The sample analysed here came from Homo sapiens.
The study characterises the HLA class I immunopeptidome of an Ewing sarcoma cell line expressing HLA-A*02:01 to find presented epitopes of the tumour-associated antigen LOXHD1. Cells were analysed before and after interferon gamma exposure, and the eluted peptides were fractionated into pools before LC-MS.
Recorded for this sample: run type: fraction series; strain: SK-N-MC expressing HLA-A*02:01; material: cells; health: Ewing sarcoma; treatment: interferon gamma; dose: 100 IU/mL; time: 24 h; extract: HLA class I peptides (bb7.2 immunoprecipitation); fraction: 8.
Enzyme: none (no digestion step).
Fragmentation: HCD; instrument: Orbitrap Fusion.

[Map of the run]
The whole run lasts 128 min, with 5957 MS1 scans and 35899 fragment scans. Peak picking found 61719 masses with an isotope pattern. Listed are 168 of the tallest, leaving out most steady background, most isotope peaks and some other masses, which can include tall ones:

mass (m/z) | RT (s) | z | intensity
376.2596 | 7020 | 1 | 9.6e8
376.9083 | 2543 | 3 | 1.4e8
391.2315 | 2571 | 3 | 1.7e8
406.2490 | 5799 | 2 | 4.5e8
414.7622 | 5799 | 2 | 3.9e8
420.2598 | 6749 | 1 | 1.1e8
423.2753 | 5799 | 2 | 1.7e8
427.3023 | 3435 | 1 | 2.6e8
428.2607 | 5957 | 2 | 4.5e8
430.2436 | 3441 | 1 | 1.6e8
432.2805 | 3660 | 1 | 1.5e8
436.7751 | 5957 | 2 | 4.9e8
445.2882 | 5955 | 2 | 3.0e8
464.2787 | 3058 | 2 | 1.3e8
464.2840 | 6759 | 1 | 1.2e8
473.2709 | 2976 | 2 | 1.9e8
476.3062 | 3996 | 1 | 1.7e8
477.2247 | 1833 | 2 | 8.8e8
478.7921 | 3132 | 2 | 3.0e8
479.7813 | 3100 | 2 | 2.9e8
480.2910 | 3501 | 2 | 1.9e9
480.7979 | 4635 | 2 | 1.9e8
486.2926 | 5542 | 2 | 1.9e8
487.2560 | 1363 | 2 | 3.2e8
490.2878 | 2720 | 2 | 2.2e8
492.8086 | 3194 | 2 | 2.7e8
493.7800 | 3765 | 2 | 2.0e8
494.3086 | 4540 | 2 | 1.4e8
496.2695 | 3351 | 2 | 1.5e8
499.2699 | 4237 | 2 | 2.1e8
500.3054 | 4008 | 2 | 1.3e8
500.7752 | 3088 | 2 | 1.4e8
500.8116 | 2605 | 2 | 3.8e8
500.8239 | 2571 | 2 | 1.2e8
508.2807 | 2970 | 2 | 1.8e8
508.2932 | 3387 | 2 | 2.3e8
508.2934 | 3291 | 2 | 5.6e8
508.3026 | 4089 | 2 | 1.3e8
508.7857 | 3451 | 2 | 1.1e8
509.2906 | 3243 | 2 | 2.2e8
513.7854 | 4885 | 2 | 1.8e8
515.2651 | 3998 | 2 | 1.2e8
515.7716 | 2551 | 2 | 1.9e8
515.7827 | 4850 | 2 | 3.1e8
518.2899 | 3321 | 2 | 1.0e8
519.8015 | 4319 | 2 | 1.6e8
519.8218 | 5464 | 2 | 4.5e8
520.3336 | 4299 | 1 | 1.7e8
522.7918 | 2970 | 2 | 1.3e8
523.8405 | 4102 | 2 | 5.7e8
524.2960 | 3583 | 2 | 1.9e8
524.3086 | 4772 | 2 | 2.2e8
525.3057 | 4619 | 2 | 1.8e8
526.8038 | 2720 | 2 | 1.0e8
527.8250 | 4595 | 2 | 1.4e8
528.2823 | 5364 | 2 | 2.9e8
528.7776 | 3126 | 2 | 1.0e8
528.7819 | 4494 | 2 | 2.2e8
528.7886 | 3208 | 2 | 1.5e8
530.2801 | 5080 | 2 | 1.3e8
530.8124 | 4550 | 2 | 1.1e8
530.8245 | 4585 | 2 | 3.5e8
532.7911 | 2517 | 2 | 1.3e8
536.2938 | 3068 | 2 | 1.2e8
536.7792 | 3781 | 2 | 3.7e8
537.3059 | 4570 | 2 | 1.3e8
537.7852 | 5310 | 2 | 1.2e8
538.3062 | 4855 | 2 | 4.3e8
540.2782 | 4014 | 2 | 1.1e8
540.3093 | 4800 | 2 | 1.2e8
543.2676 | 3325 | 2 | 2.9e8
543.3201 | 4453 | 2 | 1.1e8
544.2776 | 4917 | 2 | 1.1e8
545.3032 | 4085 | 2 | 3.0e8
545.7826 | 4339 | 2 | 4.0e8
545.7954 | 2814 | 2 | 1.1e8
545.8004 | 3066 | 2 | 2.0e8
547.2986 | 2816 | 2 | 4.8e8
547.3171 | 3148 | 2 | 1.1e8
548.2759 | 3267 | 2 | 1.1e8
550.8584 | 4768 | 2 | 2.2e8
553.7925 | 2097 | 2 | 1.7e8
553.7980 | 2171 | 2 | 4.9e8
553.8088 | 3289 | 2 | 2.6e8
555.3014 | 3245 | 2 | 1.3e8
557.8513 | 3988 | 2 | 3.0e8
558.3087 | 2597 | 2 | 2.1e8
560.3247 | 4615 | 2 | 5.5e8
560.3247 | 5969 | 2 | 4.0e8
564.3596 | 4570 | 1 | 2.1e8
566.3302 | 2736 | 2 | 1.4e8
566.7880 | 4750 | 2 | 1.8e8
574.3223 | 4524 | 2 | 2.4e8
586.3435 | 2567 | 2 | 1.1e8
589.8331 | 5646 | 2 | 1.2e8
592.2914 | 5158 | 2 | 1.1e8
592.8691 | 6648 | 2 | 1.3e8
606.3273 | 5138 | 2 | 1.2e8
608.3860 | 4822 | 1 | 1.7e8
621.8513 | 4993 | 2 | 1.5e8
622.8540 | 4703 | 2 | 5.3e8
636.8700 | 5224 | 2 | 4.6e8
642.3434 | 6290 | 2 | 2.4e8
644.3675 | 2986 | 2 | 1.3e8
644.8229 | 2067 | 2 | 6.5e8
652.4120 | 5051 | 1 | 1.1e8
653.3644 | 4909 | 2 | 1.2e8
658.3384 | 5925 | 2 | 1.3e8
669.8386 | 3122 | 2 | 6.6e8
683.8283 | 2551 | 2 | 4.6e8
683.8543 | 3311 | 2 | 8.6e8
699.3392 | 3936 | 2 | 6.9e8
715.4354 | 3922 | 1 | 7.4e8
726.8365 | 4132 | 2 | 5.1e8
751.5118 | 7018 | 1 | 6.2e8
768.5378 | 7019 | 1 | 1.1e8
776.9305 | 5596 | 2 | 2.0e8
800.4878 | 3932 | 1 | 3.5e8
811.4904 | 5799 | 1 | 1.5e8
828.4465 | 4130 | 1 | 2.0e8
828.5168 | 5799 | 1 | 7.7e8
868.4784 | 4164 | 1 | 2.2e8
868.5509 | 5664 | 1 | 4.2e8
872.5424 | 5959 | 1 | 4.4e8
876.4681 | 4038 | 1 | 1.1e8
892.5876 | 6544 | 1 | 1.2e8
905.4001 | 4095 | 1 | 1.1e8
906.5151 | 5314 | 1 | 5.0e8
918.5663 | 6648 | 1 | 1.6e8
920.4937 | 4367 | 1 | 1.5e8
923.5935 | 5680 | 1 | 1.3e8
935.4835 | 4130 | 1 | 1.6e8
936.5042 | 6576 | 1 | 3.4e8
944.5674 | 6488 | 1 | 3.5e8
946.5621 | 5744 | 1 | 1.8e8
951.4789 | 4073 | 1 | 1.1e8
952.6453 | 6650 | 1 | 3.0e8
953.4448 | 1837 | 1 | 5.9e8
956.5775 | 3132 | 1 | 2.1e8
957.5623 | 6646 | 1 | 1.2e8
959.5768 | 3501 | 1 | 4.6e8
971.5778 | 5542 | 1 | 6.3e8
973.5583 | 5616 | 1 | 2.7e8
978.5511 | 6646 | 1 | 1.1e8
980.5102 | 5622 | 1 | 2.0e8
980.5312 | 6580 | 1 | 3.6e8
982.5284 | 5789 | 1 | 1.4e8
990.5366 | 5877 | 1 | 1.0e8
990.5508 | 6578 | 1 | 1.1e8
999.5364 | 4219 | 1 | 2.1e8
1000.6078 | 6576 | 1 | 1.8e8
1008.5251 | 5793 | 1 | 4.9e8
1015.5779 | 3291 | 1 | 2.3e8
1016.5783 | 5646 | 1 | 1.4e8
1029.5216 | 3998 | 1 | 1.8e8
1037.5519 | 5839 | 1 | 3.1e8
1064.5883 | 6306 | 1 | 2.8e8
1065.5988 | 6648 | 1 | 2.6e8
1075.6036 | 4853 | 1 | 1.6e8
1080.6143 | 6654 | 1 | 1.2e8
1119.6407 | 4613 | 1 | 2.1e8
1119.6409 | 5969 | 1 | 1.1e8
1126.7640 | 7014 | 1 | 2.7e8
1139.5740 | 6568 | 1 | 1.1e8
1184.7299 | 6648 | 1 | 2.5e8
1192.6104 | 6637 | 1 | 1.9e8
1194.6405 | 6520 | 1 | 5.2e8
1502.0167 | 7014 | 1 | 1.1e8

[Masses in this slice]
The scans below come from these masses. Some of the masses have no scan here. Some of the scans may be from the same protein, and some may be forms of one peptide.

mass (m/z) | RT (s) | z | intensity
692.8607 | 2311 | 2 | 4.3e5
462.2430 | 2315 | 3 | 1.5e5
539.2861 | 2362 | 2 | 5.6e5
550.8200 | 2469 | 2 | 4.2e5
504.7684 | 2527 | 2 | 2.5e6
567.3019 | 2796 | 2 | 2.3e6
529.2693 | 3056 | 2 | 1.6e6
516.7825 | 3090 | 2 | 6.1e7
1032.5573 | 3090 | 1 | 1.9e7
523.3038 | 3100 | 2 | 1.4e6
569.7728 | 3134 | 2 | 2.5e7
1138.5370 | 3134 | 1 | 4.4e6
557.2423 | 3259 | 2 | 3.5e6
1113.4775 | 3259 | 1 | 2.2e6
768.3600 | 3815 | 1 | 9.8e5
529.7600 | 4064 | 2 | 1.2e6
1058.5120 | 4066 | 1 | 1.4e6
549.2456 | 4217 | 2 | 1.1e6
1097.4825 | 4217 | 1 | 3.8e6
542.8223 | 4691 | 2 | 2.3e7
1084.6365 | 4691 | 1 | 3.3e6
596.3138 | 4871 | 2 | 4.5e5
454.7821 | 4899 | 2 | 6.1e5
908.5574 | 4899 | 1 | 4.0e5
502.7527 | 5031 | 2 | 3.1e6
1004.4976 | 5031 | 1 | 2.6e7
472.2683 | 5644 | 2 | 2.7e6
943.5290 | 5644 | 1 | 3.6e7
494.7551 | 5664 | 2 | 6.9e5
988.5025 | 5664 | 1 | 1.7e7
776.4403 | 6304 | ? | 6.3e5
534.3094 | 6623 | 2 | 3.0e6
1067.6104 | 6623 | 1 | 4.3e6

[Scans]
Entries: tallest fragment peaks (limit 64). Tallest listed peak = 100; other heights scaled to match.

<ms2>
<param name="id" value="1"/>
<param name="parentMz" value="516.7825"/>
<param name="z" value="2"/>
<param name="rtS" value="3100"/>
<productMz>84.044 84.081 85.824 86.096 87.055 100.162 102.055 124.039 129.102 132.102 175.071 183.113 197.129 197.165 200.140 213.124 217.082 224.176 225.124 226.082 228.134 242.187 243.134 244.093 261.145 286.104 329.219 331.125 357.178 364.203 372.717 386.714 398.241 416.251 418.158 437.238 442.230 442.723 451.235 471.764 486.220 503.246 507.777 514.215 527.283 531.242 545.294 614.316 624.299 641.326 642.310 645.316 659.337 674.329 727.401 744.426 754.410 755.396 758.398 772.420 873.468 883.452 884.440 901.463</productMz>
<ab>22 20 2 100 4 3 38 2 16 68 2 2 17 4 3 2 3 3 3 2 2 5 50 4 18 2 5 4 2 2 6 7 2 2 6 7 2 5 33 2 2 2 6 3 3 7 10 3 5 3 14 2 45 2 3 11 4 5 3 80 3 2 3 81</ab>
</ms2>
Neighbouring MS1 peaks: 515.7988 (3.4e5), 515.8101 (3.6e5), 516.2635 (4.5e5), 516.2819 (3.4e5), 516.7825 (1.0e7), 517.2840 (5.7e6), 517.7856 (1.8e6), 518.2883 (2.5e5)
Assignments:
m/z 132.102: y1
m/z 261.145: y2
m/z 242.187: b2
m/z 329.219: b3
m/z 416.251: b4
m/z 545.294: b5
m/z 659.337: b6
m/z 772.420: b7
m/z 386.714: b7²⁺
m/z 901.463: b8
m/z 451.235: b8²⁺
m/z 243.134: y2-H2O
m/z 224.176: b2-H2O
m/z 398.241: b4-H2O
m/z 527.283: b5-H2O
m/z 641.326: b6-H2O
m/z 642.310: b6-NH3
m/z 754.410: b7-H2O
m/z 755.396: b7-NH3
m/z 883.452: b8-H2O
m/z 884.440: b8-NH3
m/z 442.230: b8-H2O²⁺
m/z 442.723: b8-NH3²⁺
m/z 744.426: a7
m/z 873.468: a8
m/z 507.777: precursor-H2O²⁺
m/z 175.071: internal-SS
m/z 200.140: internal-NI-CO
m/z 217.082: internal-SE
m/z 226.082: internal-EN-H2O
m/z 228.134: internal-NI
m/z 244.093: internal-EN
m/z 331.125: internal-SEN
m/z 357.178: internal-ENI
m/z 418.158: internal-SSEN
m/z 486.220: internal-ENIE
m/z 84.044: Imm-E-H2O
m/z 84.081: Imm-K-NH3
m/z 86.096: Imm-L/I
m/z 87.055: Imm-N
m/z 102.055: Imm-E
Leading candidate: KLSSENIEL
Posterior probability: 0.99

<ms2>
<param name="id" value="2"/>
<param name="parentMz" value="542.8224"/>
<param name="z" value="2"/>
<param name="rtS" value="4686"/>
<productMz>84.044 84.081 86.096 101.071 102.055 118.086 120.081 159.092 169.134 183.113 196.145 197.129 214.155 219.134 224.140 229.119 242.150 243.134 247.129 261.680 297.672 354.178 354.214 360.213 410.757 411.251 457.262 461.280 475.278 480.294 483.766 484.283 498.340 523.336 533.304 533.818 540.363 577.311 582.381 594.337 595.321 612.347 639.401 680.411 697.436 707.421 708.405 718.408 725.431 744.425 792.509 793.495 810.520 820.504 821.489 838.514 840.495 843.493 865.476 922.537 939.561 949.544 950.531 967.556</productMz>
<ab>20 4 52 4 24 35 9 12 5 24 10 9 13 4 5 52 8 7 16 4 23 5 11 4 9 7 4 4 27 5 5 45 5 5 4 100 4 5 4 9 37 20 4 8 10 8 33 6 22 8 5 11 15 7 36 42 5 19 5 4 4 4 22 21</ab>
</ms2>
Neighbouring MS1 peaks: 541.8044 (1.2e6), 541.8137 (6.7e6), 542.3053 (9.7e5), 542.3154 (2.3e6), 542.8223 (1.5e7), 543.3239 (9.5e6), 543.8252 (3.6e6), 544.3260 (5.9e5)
Assignments:
m/z 118.086: y1
m/z 247.129: y2
m/z 360.213: y3
m/z 744.425: y6
m/z 843.493: y7
m/z 242.150: b2
m/z 612.347: b5
m/z 725.431: b6
m/z 838.514: b7
m/z 967.556: b8
m/z 484.283: b8²⁺
m/z 229.119: y2-H2O
m/z 224.140: b2-H2O
m/z 480.294: b4-NH3
m/z 594.337: b5-H2O
m/z 595.321: b5-NH3
m/z 297.672: b5-H2O²⁺
m/z 707.421: b6-H2O
m/z 708.405: b6-NH3
m/z 354.214: b6-H2O²⁺
m/z 820.504: b7-H2O
m/z 821.489: b7-NH3
m/z 410.757: b7-H2O²⁺
m/z 411.251: b7-NH3²⁺
m/z 949.544: b8-H2O
m/z 950.531: b8-NH3
m/z 475.278: b8-H2O²⁺
m/z 101.071: a1
m/z 214.155: a2
m/z 697.436: a6
m/z 810.520: a7
m/z 939.561: a8
m/z 533.818: precursor-H2O²⁺
m/z 243.134: internal-LE
m/z 84.044: Imm-E-H2O
m/z 86.096: Imm-L/I
m/z 102.055: Imm-E
Leading candidate: QLVRDLLEV
Posterior probability: 0.99

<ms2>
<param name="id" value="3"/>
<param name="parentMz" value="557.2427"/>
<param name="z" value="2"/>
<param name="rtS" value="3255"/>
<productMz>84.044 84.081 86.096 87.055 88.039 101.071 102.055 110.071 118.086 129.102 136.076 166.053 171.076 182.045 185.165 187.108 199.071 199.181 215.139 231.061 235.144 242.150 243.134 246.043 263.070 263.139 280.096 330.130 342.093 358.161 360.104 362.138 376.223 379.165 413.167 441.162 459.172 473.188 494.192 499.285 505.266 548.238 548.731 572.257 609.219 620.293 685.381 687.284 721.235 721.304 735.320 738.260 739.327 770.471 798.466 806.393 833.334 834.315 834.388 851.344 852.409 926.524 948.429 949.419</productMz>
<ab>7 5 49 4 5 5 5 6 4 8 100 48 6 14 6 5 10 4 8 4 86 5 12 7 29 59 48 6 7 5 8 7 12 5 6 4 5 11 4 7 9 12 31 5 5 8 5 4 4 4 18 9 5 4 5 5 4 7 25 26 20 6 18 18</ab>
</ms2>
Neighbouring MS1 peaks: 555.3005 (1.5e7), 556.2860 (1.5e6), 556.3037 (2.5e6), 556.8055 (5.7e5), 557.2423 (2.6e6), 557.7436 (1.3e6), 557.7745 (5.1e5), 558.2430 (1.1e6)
Assignments:
m/z 166.053: y1
m/z 280.096: y2
m/z 379.165: y3
m/z 494.192: y4
m/z 609.219: y5
m/z 738.260: y6
m/z 851.344: y7
m/z 263.139: b2
m/z 376.223: b3
m/z 505.266: b4
m/z 620.293: b5
m/z 735.320: b6
m/z 834.388: b7
m/z 948.429: b8
m/z 263.070: y2-NH3
m/z 362.138: y3-NH3
m/z 721.235: y6-NH3
m/z 833.334: y7-H2O
m/z 834.315: y7-NH3
m/z 235.144: a2
m/z 806.393: a7
m/z 548.238: precursor-H2O²⁺
m/z 548.731: precursor-NH3²⁺
m/z 215.139: internal-IE-CO
m/z 231.061: internal-DD
m/z 243.134: internal-IE
m/z 330.130: internal-DDV
m/z 342.093: internal-EDD-H2O
m/z 358.161: internal-IED
m/z 360.104: internal-EDD
m/z 459.172: internal-EDDV
m/z 473.188: internal-IEDD
m/z 84.044: Imm-E-H2O
m/z 86.096: Imm-L/I
m/z 87.055: Imm-N
m/z 88.039: Imm-D
m/z 102.055: Imm-E
m/z 136.076: Imm-Y
Leading candidate: YVIEDDVNM(ox)
Posterior probability: 0.99

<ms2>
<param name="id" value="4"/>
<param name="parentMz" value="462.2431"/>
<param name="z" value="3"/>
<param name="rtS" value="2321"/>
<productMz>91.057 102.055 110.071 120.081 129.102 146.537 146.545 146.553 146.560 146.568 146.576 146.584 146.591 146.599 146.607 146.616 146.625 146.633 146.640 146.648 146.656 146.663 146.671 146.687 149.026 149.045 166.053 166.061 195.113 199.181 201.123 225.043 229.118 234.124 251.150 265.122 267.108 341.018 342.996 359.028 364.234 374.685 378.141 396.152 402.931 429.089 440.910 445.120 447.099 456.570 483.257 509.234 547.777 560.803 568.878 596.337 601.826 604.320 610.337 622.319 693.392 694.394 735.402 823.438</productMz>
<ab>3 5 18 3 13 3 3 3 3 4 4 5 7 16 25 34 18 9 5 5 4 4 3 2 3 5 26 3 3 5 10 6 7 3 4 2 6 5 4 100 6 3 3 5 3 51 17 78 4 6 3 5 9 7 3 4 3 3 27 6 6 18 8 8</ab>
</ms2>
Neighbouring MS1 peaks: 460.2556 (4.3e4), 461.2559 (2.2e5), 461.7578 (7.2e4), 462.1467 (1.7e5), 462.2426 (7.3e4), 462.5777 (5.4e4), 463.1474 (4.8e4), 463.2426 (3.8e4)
Assignments:
m/z 166.053: y1
m/z 265.122: y2
m/z 364.234: b3
m/z 622.319: b5
m/z 735.402: b6
m/z 560.803: b9²⁺
m/z 610.337: b10²⁺
m/z 201.123: y2-CH4SO
m/z 601.826: b10-NH3²⁺
m/z 199.181: a2
m/z 440.910: precursor-CH4SO³⁺
m/z 456.570: precursor-NH3³⁺
m/z 102.055: Imm-E
m/z 110.071: Imm-H
Leading candidate: LLHEELKEQVM(ox)
Posterior probability: 0.98

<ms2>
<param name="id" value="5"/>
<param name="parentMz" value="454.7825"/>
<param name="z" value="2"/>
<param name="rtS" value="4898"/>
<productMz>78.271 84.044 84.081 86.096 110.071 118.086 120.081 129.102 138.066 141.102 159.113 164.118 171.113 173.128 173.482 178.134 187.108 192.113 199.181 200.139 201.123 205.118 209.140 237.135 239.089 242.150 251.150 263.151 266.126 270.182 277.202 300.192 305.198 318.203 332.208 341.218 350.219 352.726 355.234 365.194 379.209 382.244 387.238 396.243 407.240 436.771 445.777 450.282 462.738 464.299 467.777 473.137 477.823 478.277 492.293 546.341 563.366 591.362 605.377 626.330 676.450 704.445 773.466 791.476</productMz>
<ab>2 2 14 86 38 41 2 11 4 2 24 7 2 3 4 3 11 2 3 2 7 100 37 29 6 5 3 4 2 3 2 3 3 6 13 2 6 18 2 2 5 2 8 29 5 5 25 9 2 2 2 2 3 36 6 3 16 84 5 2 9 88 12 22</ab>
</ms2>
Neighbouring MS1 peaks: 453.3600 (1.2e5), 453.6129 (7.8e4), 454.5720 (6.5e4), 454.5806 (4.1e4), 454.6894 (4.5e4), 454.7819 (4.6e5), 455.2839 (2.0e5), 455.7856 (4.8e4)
Assignments:
m/z 118.086: y1
m/z 205.118: y2
m/z 318.203: y3
m/z 237.135: b2
m/z 350.219: b3
m/z 407.240: b4
m/z 478.277: b5
m/z 591.362: b6
m/z 704.445: b7
m/z 352.726: b7²⁺
m/z 791.476: b8
m/z 396.243: b8²⁺
m/z 187.108: y2-H2O
m/z 300.192: y3-H2O
m/z 332.208: b3-H2O
m/z 773.466: b8-H2O
m/z 387.238: b8-H2O²⁺
m/z 209.140: a2
m/z 450.282: a5
m/z 563.366: a6
m/z 676.450: a7
m/z 445.777: precursor-H2O²⁺
m/z 171.113: internal-LG
m/z 173.128: internal-LS-CO
m/z 201.123: internal-LS
m/z 242.150: internal-LGA
m/z 270.182: internal-VLG
m/z 341.218: internal-VLGA
m/z 355.234: internal-LGAL
m/z 86.096: Imm-L/I
m/z 110.071: Imm-H
Leading candidate: HVLGALLSV
Posterior probability: 0.99

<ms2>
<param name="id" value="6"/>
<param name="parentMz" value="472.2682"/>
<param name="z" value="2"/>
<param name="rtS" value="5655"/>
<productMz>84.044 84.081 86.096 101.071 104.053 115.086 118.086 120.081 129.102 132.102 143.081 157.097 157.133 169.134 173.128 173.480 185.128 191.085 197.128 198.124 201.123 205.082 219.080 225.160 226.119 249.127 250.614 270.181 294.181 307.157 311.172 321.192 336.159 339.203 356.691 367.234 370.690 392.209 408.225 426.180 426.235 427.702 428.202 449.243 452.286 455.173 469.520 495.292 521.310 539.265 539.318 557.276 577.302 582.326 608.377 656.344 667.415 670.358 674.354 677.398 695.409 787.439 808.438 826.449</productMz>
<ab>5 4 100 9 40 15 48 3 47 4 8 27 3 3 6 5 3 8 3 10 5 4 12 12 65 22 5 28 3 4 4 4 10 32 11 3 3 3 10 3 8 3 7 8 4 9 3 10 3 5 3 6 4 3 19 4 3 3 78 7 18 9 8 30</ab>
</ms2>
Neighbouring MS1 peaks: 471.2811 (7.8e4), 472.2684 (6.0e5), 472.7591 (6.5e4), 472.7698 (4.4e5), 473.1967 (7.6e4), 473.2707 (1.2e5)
Assignments:
m/z 118.086: y1
m/z 249.127: y2
m/z 336.159: y3
m/z 449.243: y4
m/z 577.302: y5
m/z 674.354: y6
m/z 787.439: y7
m/z 157.097: b2
m/z 270.181: b3
m/z 367.234: b4
m/z 495.292: b5
m/z 608.377: b6
m/z 695.409: b7
m/z 826.449: b8
m/z 656.344: y6-H2O
m/z 677.398: b7-H2O
m/z 808.438: b8-H2O
m/z 129.102: a2
m/z 667.415: a7
m/z 173.128: internal-LS-CO
m/z 191.085: internal-SM-CO
m/z 198.124: internal-PQ-CO
m/z 201.123: internal-LS
m/z 219.080: internal-SM
m/z 226.119: internal-PQ
m/z 339.203: internal-LPQ
m/z 426.235: internal-PQLS
m/z 452.286: internal-LPQL
m/z 557.276: internal-PQLSM
m/z 84.044: Imm-Q-NH3
m/z 86.096: Imm-L/I
m/z 101.071: Imm-Q
m/z 104.053: Imm-M
Leading candidate: GVLPQLSMV
Posterior probability: 0.99

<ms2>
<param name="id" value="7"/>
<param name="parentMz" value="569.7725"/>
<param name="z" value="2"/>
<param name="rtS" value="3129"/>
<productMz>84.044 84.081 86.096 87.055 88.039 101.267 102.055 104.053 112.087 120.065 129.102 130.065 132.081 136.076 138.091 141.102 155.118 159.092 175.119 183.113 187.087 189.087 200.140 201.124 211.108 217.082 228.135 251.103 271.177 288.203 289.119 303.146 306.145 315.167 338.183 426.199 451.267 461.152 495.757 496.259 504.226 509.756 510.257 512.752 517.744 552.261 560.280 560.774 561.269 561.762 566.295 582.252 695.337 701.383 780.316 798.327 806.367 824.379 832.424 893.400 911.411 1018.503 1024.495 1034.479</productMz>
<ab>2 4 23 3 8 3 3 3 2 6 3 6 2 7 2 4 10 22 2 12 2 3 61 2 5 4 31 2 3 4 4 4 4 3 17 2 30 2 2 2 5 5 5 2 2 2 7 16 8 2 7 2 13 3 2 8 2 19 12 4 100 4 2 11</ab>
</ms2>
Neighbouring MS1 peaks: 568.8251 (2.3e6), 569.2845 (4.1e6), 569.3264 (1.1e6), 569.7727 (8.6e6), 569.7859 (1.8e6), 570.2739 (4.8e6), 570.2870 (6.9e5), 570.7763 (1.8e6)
Assignments:
m/z 288.203: y2
m/z 451.267: y3
m/z 566.295: y4
m/z 695.337: y5
m/z 824.379: y6
m/z 911.411: y7
m/z 1024.495: y8
m/z 512.752: y8²⁺
m/z 228.135: b2
m/z 315.167: b3
m/z 504.226: b8²⁺
m/z 271.177: y2-NH3
m/z 806.367: y6-H2O
m/z 893.400: y7-H2O
m/z 211.108: b2-NH3
m/z 426.199: b4-H2O
m/z 87.055: a1
m/z 200.140: a2
m/z 183.113: internal-LS-H2O
m/z 189.087: internal-SE-CO
m/z 201.124: internal-LS
m/z 217.082: internal-SE
m/z 461.152: internal-SEED
m/z 84.044: Imm-E-H2O
m/z 86.096: Imm-L/I
m/z 88.039: Imm-D
m/z 102.055: Imm-E
m/z 112.087: Imm-R-NH3
m/z 136.076: Imm-Y
Leading candidate: NLSEEDYRL
Posterior probability: 0.99

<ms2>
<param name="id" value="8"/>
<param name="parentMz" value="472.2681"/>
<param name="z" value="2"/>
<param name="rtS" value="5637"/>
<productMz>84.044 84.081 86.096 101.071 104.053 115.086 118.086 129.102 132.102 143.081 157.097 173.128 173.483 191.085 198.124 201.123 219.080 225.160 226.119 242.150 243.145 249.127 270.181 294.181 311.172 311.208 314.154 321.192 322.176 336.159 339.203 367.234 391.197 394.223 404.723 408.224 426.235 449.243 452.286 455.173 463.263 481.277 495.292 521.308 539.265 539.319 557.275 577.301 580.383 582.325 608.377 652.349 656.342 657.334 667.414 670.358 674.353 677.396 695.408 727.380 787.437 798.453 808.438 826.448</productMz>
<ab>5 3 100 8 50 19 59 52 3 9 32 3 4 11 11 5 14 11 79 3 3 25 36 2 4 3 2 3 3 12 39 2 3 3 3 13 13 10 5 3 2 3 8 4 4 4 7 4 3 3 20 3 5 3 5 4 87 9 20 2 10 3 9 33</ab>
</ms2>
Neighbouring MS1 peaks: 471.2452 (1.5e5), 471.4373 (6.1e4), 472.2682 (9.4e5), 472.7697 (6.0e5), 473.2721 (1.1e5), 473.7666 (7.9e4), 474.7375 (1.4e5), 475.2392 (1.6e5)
The same precursor as scan 6 and at about the same time. Recurring here: scan 6's b8, y1, y2, y3, y4, y5, y6 and y7.
Assignments:
m/z 118.086: y1
m/z 249.127: y2
m/z 336.159: y3
m/z 449.243: y4
m/z 577.301: y5
m/z 674.353: y6
m/z 787.437: y7
m/z 157.097: b2
m/z 270.181: b3
m/z 367.234: b4
m/z 495.292: b5
m/z 608.377: b6
m/z 695.408: b7
m/z 826.448: b8
m/z 656.342: y6-H2O
m/z 657.334: y6-NH3
m/z 677.396: b7-H2O
m/z 808.438: b8-H2O
m/z 129.102: a2
m/z 580.383: a6
m/z 667.414: a7
m/z 798.453: a8
m/z 463.263: precursor-H2O²⁺
m/z 173.128: internal-LS-CO
m/z 191.085: internal-SM-CO
m/z 198.124: internal-PQ-CO
m/z 201.123: internal-LS
m/z 219.080: internal-SM
m/z 226.119: internal-PQ
m/z 242.150: internal-QL
m/z 339.203: internal-LPQ
m/z 426.235: internal-PQLS
m/z 452.286: internal-LPQL
m/z 557.275: internal-PQLSM
m/z 84.044: Imm-Q-NH3
m/z 86.096: Imm-L/I
m/z 101.071: Imm-Q
m/z 104.053: Imm-M
Leading candidate: GVLPQLSMV
Posterior probability: 0.99

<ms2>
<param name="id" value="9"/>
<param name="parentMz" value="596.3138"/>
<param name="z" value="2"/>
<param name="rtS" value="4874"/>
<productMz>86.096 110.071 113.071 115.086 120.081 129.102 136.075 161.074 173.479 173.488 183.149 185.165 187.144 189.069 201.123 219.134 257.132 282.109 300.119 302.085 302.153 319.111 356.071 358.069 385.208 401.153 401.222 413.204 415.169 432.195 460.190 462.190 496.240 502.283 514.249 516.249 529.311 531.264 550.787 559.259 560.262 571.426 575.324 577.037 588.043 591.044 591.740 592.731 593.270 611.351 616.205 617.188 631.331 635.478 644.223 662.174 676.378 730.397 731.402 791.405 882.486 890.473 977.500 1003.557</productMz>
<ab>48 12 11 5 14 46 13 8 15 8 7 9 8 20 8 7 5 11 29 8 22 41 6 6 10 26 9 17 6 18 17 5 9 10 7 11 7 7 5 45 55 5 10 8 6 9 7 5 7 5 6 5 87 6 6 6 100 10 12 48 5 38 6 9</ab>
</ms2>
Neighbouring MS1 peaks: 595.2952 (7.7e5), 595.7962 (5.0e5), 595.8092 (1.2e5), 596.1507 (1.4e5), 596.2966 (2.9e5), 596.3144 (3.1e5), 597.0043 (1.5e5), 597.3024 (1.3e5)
Assignments:
m/z 676.378: y6
m/z 791.405: y7
m/z 890.473: y8
m/z 1003.557: y9
m/z 502.283: y9²⁺
m/z 189.069: b2
m/z 302.153: b3
m/z 401.222: b4
m/z 516.249: b5
m/z 882.486: b8
m/z 161.074: a2
m/z 86.096: Imm-L/I
m/z 120.081: Imm-F
Leading candidate: GMIVDPLRSGF
Posterior probability: 0.99

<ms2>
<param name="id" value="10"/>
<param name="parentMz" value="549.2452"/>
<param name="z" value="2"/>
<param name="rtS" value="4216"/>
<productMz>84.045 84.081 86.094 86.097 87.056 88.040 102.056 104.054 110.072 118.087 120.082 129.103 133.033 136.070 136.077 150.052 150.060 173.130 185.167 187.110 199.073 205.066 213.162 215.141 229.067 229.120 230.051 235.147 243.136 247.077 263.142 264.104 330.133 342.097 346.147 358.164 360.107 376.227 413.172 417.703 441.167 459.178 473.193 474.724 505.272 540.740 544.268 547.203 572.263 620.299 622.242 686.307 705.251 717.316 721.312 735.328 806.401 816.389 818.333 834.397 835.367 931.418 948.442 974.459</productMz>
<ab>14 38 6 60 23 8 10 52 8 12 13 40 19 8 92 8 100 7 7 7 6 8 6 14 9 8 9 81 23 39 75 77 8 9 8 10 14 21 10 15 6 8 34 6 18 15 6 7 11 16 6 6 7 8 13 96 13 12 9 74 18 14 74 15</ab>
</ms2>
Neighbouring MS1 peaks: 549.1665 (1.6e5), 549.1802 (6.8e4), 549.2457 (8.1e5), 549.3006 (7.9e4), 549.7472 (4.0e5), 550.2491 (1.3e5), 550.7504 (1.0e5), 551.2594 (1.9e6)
Against scan 3, the neutral mass is about 16.00 Da lighter. Recurring here: that scan's b2, b3, b4, b5, b6, b7 and b8. Moved by the same mass: scan 3's y1 to 150.060, y2 to 264.104, y7 to 835.367.
Assignments:
m/z 150.060: y1
m/z 264.104: y2
m/z 835.367: y7
m/z 263.142: b2
m/z 376.227: b3
m/z 505.272: b4
m/z 620.299: b5
m/z 735.328: b6
m/z 834.397: b7
m/z 948.442: b8
m/z 247.077: y2-NH3
m/z 346.147: y3-NH3
m/z 705.251: y6-NH3
m/z 818.333: y7-NH3
m/z 717.316: b6-H2O
m/z 816.389: b7-H2O
m/z 931.418: b8-NH3
m/z 235.147: a2
m/z 806.401: a7
m/z 540.740: precursor-NH3²⁺
m/z 185.167: internal-VI-CO
m/z 213.162: internal-VI
m/z 215.141: internal-IE-CO
m/z 243.136: internal-IE
m/z 330.133: internal-DDV
m/z 342.097: internal-EDD-H2O
m/z 358.164: internal-IED
m/z 360.107: internal-EDD
m/z 459.178: internal-EDDV
m/z 473.193: internal-IEDD
m/z 84.045: Imm-E-H2O
m/z 86.097: Imm-L/I
m/z 87.056: Imm-N
m/z 88.040: Imm-D
m/z 102.056: Imm-E
m/z 104.054: Imm-M
m/z 136.077: Imm-Y
Leading candidate: YVIEDDVNM
Posterior probability: 0.99

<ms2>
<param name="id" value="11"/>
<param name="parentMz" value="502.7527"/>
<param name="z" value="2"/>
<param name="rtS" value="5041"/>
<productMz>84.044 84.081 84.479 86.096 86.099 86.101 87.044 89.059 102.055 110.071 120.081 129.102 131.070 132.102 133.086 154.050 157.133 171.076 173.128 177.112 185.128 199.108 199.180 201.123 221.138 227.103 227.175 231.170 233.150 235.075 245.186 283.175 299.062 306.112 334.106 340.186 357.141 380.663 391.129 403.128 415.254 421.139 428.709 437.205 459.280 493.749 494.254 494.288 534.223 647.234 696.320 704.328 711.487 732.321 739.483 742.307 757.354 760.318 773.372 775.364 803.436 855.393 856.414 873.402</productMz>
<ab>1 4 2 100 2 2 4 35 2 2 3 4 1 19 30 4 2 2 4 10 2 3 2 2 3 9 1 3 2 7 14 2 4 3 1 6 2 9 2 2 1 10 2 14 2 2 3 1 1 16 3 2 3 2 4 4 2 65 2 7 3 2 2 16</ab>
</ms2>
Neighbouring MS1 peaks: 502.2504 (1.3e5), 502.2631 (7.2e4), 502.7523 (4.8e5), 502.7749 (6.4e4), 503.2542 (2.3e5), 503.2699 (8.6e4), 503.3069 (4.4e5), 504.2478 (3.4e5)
Assignments:
m/z 132.102: y1
m/z 245.186: y2
m/z 235.075: b2
m/z 306.112: b3
m/z 421.139: b4
m/z 647.234: b6
m/z 760.318: b7
m/z 873.402: b8
m/z 227.175: y2-H2O
m/z 171.076: b2-CH4SO
m/z 357.141: b4-CH4SO
m/z 403.128: b4-H2O
m/z 696.320: b7-CH4SO
m/z 742.307: b7-H2O
m/z 855.393: b8-H2O
m/z 732.321: a7
m/z 493.749: precursor-H2O²⁺
m/z 199.108: internal-PE-CO
m/z 227.103: internal-PE
m/z 334.106: internal-M(ox)AD
m/z 340.186: internal-PEL
m/z 84.044: Imm-E-H2O
m/z 86.096: Imm-L/I
m/z 102.055: Imm-E
Leading candidate: SM(ox)ADPELLL
Posterior probability: 0.99

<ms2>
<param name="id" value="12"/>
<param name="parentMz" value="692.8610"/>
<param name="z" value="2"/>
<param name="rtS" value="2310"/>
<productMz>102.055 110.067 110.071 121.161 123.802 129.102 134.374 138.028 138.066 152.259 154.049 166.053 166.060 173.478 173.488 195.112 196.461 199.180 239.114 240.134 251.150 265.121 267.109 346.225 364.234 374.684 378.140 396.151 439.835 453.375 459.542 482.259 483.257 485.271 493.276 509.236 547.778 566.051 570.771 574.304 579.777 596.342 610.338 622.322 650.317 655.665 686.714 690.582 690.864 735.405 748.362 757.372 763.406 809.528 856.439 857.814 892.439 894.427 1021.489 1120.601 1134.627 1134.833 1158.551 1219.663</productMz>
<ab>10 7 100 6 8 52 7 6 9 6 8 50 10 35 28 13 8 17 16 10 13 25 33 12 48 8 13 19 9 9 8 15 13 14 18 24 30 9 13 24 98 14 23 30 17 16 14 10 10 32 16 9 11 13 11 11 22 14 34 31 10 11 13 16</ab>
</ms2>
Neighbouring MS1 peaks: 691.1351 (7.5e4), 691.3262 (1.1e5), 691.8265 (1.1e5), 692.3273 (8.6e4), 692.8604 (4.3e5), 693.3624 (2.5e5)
Same neutral mass as scan 4, in a different charge state and at about the same time. Shared peaks include that scan's b3, b5, b6, b10²⁺, y1 and y2.
Assignments:
m/z 166.053: y1
m/z 265.121: y2
m/z 650.317: y5
m/z 763.406: y6
m/z 892.439: y7
m/z 1021.489: y8
m/z 1158.551: y9
m/z 579.777: y9²⁺
m/z 364.234: b3
m/z 493.276: b4
m/z 622.322: b5
m/z 735.405: b6
m/z 1120.601: b9
m/z 1219.663: b10
m/z 610.338: b10²⁺
m/z 547.778: y9-CH4SO²⁺
m/z 570.771: y9-H2O²⁺
m/z 346.225: b3-H2O
m/z 199.180: a2
m/z 239.114: internal-HE-CO
m/z 251.150: internal-LH
m/z 267.109: internal-HE
m/z 378.140: internal-HEE-H2O
m/z 396.151: internal-HEE
m/z 485.271: internal-KEQV
m/z 509.236: internal-LHEE
m/z 102.055: Imm-E
m/z 110.071: Imm-H
Leading candidate: LLHEELKEQVM(ox)
Posterior probability: 0.99

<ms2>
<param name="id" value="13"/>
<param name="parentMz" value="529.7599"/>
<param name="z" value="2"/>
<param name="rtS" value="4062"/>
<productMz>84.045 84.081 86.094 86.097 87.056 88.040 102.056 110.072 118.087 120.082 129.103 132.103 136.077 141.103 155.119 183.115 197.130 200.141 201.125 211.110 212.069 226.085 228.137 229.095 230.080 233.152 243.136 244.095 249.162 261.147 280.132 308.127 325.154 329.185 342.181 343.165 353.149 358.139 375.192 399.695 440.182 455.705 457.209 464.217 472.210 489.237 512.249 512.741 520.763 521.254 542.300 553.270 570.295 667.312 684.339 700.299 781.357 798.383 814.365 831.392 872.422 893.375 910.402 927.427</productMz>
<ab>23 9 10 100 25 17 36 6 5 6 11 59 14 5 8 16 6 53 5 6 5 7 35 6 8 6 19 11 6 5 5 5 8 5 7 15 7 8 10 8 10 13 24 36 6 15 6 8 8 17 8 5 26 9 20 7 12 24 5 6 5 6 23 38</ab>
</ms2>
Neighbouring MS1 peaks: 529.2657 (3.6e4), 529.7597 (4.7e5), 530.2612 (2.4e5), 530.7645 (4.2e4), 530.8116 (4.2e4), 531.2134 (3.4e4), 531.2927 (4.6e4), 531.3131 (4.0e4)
Assignments:
m/z 132.103: y1
m/z 261.147: y2
m/z 375.192: y3
m/z 489.237: y4
m/z 831.392: y7
m/z 228.137: b2
m/z 342.181: b3
m/z 457.209: b4
m/z 570.295: b5
m/z 684.339: b6
m/z 798.383: b7
m/z 927.427: b8
m/z 243.136: y2-H2O
m/z 472.210: y4-NH3
m/z 814.365: y7-NH3
m/z 211.110: b2-NH3
m/z 325.154: b3-NH3
m/z 440.182: b4-NH3
m/z 553.270: b5-NH3
m/z 667.312: b6-NH3
m/z 781.357: b7-NH3
m/z 910.402: b8-NH3
m/z 87.056: a1
m/z 200.141: a2
m/z 542.300: a5
m/z 520.763: precursor-H2O²⁺
m/z 521.254: precursor-NH3²⁺
m/z 226.085: internal-NE-H2O
m/z 229.095: internal-NN
m/z 230.080: internal-ND
m/z 244.095: internal-NE
m/z 343.165: internal-LND
m/z 358.139: internal-NNE
m/z 84.045: Imm-E-H2O
m/z 86.097: Imm-L/I
m/z 88.040: Imm-D
m/z 102.056: Imm-E
Leading candidate: NLNDLNNEL
Posterior probability: 0.99

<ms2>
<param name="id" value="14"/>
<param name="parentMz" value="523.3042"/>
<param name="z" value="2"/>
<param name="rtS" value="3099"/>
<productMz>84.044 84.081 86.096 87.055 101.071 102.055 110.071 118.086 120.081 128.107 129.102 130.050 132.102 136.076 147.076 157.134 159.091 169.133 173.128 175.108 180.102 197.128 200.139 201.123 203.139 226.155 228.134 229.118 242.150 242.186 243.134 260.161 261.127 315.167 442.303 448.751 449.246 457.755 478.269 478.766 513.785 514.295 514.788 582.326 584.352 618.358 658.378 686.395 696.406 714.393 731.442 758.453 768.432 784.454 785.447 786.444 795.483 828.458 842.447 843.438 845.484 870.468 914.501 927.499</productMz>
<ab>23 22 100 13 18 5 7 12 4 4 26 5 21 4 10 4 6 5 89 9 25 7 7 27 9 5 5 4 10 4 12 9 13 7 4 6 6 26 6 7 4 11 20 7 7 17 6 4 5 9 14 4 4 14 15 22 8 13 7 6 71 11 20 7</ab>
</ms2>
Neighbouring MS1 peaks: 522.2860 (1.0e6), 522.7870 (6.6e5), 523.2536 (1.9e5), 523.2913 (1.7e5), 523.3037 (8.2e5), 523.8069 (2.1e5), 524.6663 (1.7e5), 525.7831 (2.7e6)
Assignments:
m/z 132.102: y1
m/z 260.161: y2
m/z 618.358: y5
m/z 731.442: y6
m/z 845.484: y7
m/z 201.123: b2
m/z 315.167: b3
m/z 584.352: b5
m/z 786.444: b7
m/z 914.501: b8
m/z 457.755: b8²⁺
m/z 242.150: y2-H2O
m/z 243.134: y2-NH3
m/z 828.458: y7-NH3
m/z 768.432: b7-H2O
m/z 448.751: b8-H2O²⁺
m/z 449.246: b8-NH3²⁺
m/z 173.128: a2
m/z 758.453: a7
m/z 514.295: precursor-H2O²⁺
m/z 514.788: precursor-NH3²⁺
m/z 200.139: internal-LN-CO
m/z 228.134: internal-LN
m/z 84.044: Imm-Q-NH3
m/z 86.096: Imm-L/I
m/z 87.055: Imm-N
m/z 101.071: Imm-Q
Leading candidate: SLNIRTTQL
Posterior probability: 0.99

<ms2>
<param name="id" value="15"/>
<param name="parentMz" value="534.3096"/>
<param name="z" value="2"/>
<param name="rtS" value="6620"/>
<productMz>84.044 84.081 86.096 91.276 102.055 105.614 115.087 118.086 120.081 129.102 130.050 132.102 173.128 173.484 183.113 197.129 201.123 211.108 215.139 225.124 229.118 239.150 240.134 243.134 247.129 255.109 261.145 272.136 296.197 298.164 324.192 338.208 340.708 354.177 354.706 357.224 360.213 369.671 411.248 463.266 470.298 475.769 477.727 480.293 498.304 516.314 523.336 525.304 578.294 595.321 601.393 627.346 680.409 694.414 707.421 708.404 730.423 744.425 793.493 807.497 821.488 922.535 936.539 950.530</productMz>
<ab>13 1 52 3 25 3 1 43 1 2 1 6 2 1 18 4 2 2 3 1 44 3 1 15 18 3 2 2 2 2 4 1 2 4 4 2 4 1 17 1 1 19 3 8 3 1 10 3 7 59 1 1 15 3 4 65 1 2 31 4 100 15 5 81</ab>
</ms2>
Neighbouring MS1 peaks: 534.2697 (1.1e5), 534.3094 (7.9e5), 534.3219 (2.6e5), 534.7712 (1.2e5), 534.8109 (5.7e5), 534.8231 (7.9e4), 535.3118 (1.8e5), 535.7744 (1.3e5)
Against scan 2, this peptide measures about 17.03 Da lighter. Recurring here: scan 2's y1, y2, y3 and y6. Moved by the same mass: scan 2's b2 to 225.124, b5 to 595.321, b6 to 708.404, b7 to 821.488, b8 to 950.530.
Assignments:
m/z 118.086: y1
m/z 247.129: y2
m/z 360.213: y3
m/z 744.425: y6
m/z 225.124: b2
m/z 324.192: b3
m/z 480.293: b4
m/z 595.321: b5
m/z 298.164: b5²⁺
m/z 708.404: b6
m/z 354.706: b6²⁺
m/z 821.488: b7
m/z 411.248: b7²⁺
m/z 950.530: b8
m/z 475.769: b8²⁺
m/z 229.118: y2-H2O
m/z 463.266: b4-NH3
m/z 578.294: b5-NH3
m/z 84.044: a1
m/z 197.129: a2
m/z 296.197: a3
m/z 680.409: a6
m/z 793.493: a7
m/z 922.535: a8
m/z 525.304: precursor-H2O²⁺
m/z 215.139: internal-LE-CO
m/z 243.134: internal-LE
m/z 272.136: internal-RD
m/z 498.304: internal-RDLL
m/z 86.096: Imm-L/I
m/z 102.055: Imm-E
Leading candidate: (pyro)-QLVRDLLEV
Posterior probability: 0.99

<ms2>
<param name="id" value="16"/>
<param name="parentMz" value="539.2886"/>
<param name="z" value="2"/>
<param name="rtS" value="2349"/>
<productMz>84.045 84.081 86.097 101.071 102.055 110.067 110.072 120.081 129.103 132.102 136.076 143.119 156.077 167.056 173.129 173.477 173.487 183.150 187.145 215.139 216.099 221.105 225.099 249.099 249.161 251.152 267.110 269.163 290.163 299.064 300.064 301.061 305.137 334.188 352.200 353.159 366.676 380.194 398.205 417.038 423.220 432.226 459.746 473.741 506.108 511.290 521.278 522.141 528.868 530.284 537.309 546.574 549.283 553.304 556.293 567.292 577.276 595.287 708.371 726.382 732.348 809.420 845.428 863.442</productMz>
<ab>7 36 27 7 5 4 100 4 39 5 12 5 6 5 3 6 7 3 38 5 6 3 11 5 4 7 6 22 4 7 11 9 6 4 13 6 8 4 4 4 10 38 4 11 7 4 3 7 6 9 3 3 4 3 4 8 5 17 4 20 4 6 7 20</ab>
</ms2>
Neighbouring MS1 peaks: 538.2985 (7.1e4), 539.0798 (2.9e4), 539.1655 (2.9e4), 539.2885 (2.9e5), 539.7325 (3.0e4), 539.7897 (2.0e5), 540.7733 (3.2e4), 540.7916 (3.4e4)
Assignments:
m/z 132.102: y1
m/z 269.163: y2
m/z 398.205: y3
m/z 511.290: y4
m/z 726.382: y6
m/z 863.442: y7
m/z 432.226: y7²⁺
m/z 215.139: b2
m/z 352.200: b3
m/z 567.292: b5
m/z 809.420: b7
m/z 473.741: b8²⁺
m/z 251.152: y2-H2O
m/z 380.194: y3-H2O
m/z 708.371: y6-H2O
m/z 845.428: y7-H2O
m/z 423.220: y7-H2O²⁺
m/z 334.188: b3-H2O
m/z 549.283: b5-H2O
m/z 187.145: a2
m/z 530.284: precursor-H2O²⁺
m/z 216.099: internal-SQ
m/z 225.099: internal-HS
m/z 249.099: internal-EH-H2O
m/z 267.110: internal-EH
m/z 353.159: internal-HSQ
m/z 84.045: Imm-E-H2O
m/z 86.097: Imm-L/I
m/z 101.071: Imm-Q
m/z 102.055: Imm-E
m/z 110.072: Imm-H
Leading candidate: TIHSQLEHL
Posterior probability: 0.99

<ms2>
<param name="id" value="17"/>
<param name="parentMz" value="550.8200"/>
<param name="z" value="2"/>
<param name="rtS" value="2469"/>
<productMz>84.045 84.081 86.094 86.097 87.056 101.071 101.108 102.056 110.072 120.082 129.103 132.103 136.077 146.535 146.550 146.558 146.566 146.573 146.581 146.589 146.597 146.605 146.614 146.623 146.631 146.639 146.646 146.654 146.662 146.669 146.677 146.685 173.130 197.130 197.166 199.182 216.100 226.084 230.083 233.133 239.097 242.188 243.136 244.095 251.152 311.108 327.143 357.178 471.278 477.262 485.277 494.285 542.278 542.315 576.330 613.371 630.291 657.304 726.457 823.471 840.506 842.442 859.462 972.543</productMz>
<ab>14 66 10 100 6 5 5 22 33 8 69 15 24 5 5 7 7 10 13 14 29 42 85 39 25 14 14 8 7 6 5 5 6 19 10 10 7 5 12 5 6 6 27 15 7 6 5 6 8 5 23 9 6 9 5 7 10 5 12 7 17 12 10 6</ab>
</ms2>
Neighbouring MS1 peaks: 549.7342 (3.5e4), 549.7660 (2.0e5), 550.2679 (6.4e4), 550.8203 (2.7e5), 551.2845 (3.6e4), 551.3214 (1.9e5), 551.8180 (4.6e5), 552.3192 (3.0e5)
Assignments:
m/z 132.103: y1
m/z 859.462: y7
m/z 972.543: y8
m/z 242.188: b2
m/z 613.371: b5
m/z 726.457: b6
m/z 840.506: b7
m/z 485.277: b8²⁺
m/z 243.136: y2-H2O
m/z 357.178: y3-H2O
m/z 842.442: y7-NH3
m/z 823.471: b7-NH3
m/z 101.108: a1
m/z 542.315: precursor-NH3²⁺
m/z 84.045: Imm-E-H2O
m/z 84.081: Imm-K-NH3
m/z 86.097: Imm-L/I
m/z 87.056: Imm-N
m/z 102.056: Imm-E
Leading candidate: KLKNELNEL
Posterior probability: 0.95

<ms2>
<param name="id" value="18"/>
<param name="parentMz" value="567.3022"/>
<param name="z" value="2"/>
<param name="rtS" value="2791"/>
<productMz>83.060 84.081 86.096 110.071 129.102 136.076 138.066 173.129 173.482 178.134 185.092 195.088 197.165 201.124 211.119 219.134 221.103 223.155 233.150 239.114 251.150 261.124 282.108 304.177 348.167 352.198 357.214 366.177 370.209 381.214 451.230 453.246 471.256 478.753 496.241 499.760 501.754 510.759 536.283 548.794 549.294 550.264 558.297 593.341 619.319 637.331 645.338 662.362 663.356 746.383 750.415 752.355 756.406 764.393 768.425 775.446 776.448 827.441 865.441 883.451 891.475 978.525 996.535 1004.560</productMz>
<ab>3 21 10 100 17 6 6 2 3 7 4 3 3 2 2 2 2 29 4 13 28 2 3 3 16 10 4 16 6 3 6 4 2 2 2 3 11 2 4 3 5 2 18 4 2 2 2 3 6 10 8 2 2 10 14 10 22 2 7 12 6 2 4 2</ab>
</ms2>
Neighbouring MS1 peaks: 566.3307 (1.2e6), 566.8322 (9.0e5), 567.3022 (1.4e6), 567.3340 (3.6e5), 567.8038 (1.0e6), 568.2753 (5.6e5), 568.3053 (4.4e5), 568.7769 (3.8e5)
Assignments:
m/z 233.150: y2
m/z 370.209: y3
m/z 471.256: y4
m/z 768.425: y7
m/z 883.451: y8
m/z 996.535: y9
m/z 251.150: b2
m/z 366.177: b3
m/z 550.264: b5
m/z 764.393: b7
m/z 451.230: b8²⁺
m/z 501.754: b9²⁺
m/z 352.198: y3-H2O
m/z 453.246: y4-H2O
m/z 750.415: y7-H2O
m/z 865.441: y8-H2O
m/z 978.525: y9-H2O
m/z 348.167: b3-H2O
m/z 645.338: b6-H2O
m/z 746.383: b7-H2O
m/z 223.155: a2
m/z 558.297: precursor-H2O²⁺
m/z 173.129: internal-SL-CO
m/z 185.092: internal-PS
m/z 201.124: internal-SL
m/z 211.119: internal-TH-CO
m/z 221.103: internal-TH-H2O
m/z 239.114: internal-TH
m/z 536.283: internal-PSLTH
m/z 637.331: internal-PSLTHT
m/z 86.096: Imm-L/I
m/z 110.071: Imm-H
Leading candidate: HLDPSLTHTI
Posterior probability: 0.99

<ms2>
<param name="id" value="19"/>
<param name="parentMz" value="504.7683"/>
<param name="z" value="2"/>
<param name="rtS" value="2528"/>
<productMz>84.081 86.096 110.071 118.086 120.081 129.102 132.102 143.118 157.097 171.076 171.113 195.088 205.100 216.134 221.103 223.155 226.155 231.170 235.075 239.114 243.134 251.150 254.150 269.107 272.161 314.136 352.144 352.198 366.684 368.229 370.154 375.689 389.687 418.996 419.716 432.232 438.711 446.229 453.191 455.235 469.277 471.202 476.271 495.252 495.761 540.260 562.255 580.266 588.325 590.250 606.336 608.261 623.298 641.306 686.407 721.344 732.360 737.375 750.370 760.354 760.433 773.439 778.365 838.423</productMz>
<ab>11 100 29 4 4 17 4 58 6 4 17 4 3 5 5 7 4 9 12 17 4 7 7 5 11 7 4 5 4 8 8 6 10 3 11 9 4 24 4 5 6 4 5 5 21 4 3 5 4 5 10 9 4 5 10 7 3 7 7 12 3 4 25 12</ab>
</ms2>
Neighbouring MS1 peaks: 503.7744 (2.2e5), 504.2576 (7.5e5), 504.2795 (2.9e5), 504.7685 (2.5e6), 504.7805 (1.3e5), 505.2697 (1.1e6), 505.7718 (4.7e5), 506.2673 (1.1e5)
Assignments:
m/z 118.086: y1
m/z 231.170: y2
m/z 368.229: y3
m/z 469.277: y4
m/z 606.336: y5
m/z 737.375: y6
m/z 838.423: y7
m/z 419.716: y7²⁺
m/z 171.113: b2
m/z 272.161: b3
m/z 540.260: b5
m/z 641.306: b6
m/z 778.365: b7
m/z 389.687: b7²⁺
m/z 446.229: b8²⁺
m/z 588.325: y5-H2O
m/z 254.150: b3-H2O
m/z 623.298: b6-H2O
m/z 760.354: b7-H2O
m/z 143.118: a2
m/z 750.370: a7
m/z 495.761: precursor-H2O²⁺
m/z 221.103: internal-HT-H2O
m/z 223.155: internal-HI-CO
m/z 239.114: internal-HT
m/z 251.150: internal-HI
m/z 269.107: internal-MH
m/z 352.144: internal-TMH-H2O
m/z 352.198: internal-THI
m/z 370.154: internal-TMH
m/z 471.202: internal-TMHT
m/z 86.096: Imm-L/I
m/z 110.071: Imm-H
Leading candidate: GLTMHTHIV
Posterior probability: 0.99

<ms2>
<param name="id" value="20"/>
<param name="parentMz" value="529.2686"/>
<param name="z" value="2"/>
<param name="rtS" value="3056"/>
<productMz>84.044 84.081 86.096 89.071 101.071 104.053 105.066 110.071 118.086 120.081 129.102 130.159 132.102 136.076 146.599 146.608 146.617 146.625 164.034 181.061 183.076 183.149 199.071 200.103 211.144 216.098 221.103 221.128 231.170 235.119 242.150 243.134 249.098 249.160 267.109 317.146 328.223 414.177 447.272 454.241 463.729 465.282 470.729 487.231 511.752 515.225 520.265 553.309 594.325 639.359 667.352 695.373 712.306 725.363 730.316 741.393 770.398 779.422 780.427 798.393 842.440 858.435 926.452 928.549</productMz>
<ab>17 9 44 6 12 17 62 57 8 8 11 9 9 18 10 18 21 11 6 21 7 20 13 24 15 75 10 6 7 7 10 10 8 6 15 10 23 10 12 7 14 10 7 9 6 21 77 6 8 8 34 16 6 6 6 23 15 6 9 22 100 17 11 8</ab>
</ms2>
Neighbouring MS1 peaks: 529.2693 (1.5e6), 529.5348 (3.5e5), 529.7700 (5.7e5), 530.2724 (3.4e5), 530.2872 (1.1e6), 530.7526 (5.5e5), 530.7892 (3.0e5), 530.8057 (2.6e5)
Assignments:
m/z 118.086: y1
m/z 231.170: y2
m/z 328.223: y3
m/z 465.282: y4
m/z 594.325: y5
m/z 741.393: y6
m/z 842.440: y7
m/z 216.098: b2
m/z 317.146: b3
m/z 730.316: b6
m/z 470.729: b8²⁺
m/z 447.272: y4-H2O
m/z 199.071: b2-NH3
m/z 712.306: b6-H2O
m/z 520.265: precursor-H2O²⁺
m/z 183.149: internal-PL-CO
m/z 211.144: internal-PL
m/z 235.119: internal-HP
m/z 249.098: internal-EH-H2O
m/z 267.109: internal-EH
m/z 414.177: internal-FEH
m/z 515.225: internal-TFEH
m/z 84.044: Imm-E-H2O
m/z 86.096: Imm-L/I
m/z 101.071: Imm-Q
m/z 110.071: Imm-H
m/z 120.081: Imm-F
Leading candidate: SQTFEHPLV
Posterior probability: 0.99
Probably mixed in: RPAEVGGMQL [z=2] - y1 132.102, b4 454.241, b5 553.309, b7 667.352, b8 798.393, b9 926.452

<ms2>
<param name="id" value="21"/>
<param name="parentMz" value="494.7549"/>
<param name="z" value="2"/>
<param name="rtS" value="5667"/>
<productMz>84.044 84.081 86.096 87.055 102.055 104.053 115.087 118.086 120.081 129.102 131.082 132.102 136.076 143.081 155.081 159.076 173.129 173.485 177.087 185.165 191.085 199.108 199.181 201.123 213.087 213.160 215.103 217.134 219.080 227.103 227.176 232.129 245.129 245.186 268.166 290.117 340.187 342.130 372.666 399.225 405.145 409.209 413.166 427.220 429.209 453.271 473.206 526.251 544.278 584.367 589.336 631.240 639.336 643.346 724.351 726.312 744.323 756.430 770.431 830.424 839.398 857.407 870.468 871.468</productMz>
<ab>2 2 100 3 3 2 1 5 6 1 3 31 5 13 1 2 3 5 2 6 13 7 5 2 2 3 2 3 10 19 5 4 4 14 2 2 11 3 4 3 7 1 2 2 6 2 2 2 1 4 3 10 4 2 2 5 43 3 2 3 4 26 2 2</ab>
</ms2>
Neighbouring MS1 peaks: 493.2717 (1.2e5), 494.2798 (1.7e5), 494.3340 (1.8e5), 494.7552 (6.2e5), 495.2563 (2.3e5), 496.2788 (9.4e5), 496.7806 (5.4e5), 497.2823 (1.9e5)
Compared with scan 11, the neutral mass is about 16.00 Da lighter. Shared peaks include scan 11's y1 and y2. Moved by the same mass: that scan's b2 to 219.080, b3 to 290.117, b4 to 405.145, b6 to 631.240, b7 to 744.323.
Assignments:
m/z 132.102: y1
m/z 245.186: y2
m/z 584.367: y5
m/z 770.431: y7
m/z 219.080: b2
m/z 290.117: b3
m/z 405.145: b4
m/z 631.240: b6
m/z 744.323: b7
m/z 857.407: b8
m/z 227.176: y2-H2O
m/z 726.312: b7-H2O
m/z 839.398: b8-H2O
m/z 191.085: a2
m/z 199.108: internal-PE-CO
m/z 213.087: internal-DP
m/z 227.103: internal-PE
m/z 340.187: internal-PEL
m/z 342.130: internal-DPE
m/z 413.166: internal-ADPE
m/z 453.271: internal-PELL
m/z 84.044: Imm-E-H2O
m/z 86.096: Imm-L/I
m/z 102.055: Imm-E
m/z 104.053: Imm-M
Leading candidate: SMADPELLL
Posterior probability: 0.99
Probably mixed in: VIGEPFLNV [z=2] - y1 118.086, b2 213.160, y2 232.129, b4 399.225, y5 589.336, b6 643.346, b7 756.430, b8 870.468

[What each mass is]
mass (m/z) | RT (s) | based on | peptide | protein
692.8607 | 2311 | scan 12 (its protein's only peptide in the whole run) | LLHEELKEQVM(ox) | USP33 (rests on one peptide)
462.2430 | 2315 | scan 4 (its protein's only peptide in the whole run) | LLHEELKEQVM(ox) | USP33 (rests on one peptide)
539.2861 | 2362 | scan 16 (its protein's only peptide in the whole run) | TIHSQLEHL | SF3B5 (rests on one peptide)
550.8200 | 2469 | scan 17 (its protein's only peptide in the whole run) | KLKNELNEL | MYO5A (rests on one peptide)
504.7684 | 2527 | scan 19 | GLTMHTHIV | SEC31A
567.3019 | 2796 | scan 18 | HLDPSLTHTI | NFKB1
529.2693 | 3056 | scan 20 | SQTFEHPLV | RLIM
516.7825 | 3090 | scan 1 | KLSSENIEL | CEP290
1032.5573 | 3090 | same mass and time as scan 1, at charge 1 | KLSSENIEL | CEP290
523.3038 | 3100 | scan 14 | SLNIRTTQL | PIK3C2A
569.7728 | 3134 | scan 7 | NLSEEDYRL | RLIM
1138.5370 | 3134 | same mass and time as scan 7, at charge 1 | NLSEEDYRL | RLIM
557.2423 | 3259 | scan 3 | YVIEDDVNM(ox) | MCM2
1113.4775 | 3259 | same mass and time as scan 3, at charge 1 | YVIEDDVNM(ox) | MCM2
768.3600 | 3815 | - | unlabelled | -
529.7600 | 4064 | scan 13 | NLNDLNNEL | CEP290
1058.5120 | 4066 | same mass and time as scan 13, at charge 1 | NLNDLNNEL | CEP290
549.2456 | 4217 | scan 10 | YVIEDDVNM | MCM2
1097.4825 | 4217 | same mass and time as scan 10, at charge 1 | YVIEDDVNM | MCM2
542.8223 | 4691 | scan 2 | QLVRDLLEV | NFKB1
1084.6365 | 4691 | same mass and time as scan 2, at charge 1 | QLVRDLLEV | NFKB1
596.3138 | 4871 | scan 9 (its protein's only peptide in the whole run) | GMIVDPLRSGF | PSMF1 (rests on one peptide)
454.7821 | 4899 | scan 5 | HVLGALLSV | PIK3C2A
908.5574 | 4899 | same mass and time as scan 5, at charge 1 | HVLGALLSV | PIK3C2A
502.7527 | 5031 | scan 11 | SM(ox)ADPELLL | SEC31A
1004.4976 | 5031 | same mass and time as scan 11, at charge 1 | SM(ox)ADPELLL | SEC31A
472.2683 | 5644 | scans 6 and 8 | GVLPQLSMV | MCM2
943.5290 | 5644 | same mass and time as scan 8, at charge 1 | GVLPQLSMV | MCM2
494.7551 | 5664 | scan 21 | SMADPELLL | SEC31A
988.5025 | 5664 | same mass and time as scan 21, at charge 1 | SMADPELLL | SEC31A
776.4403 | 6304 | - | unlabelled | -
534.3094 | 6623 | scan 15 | (pyro)-QLVRDLLEV | NFKB1
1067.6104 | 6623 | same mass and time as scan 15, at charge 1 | (pyro)-QLVRDLLEV | NFKB1

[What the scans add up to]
- Scans 1 and 13: 2 peptides of Centrosomal protein of 290 kDa (CEP290, O15078). These scans cover residues 1818-1826 and 2067-2075 of its 2479 residues.
- Scans 2, 15 and 18: 2 peptides of Nuclear factor NF-kappa-B p105 subunit (NFKB1, P19838). These scans cover residues 16-25 and 557-565 of its 968 residues.
- Scans 3, 6, 8 and 10: 2 peptides of DNA replication licensing factor MCM2 (MCM2, P49736). These scans cover residues 317-325 and 785-793 of its 904 residues.
- Scans 5 and 14: 2 peptides of Phosphatidylinositol 4-phosphate 3-kinase C2 domain-containing subunit alpha (PIK3C2A, O00443). These scans cover residues 338-346 and 1029-1037 of its 1686 residues.
- Scans 7 and 20: 2 peptides of E3 ubiquitin-protein ligase RLIM (RLIM, Q9NVW2). These scans cover residues 38-46 and 248-256 of its 624 residues.
- Scans 11, 19 and 21: 2 peptides of Protein transport protein Sec31A (SEC31A, O94979). These scans cover residues 269-277 and 1185-1193 of its 1220 residues.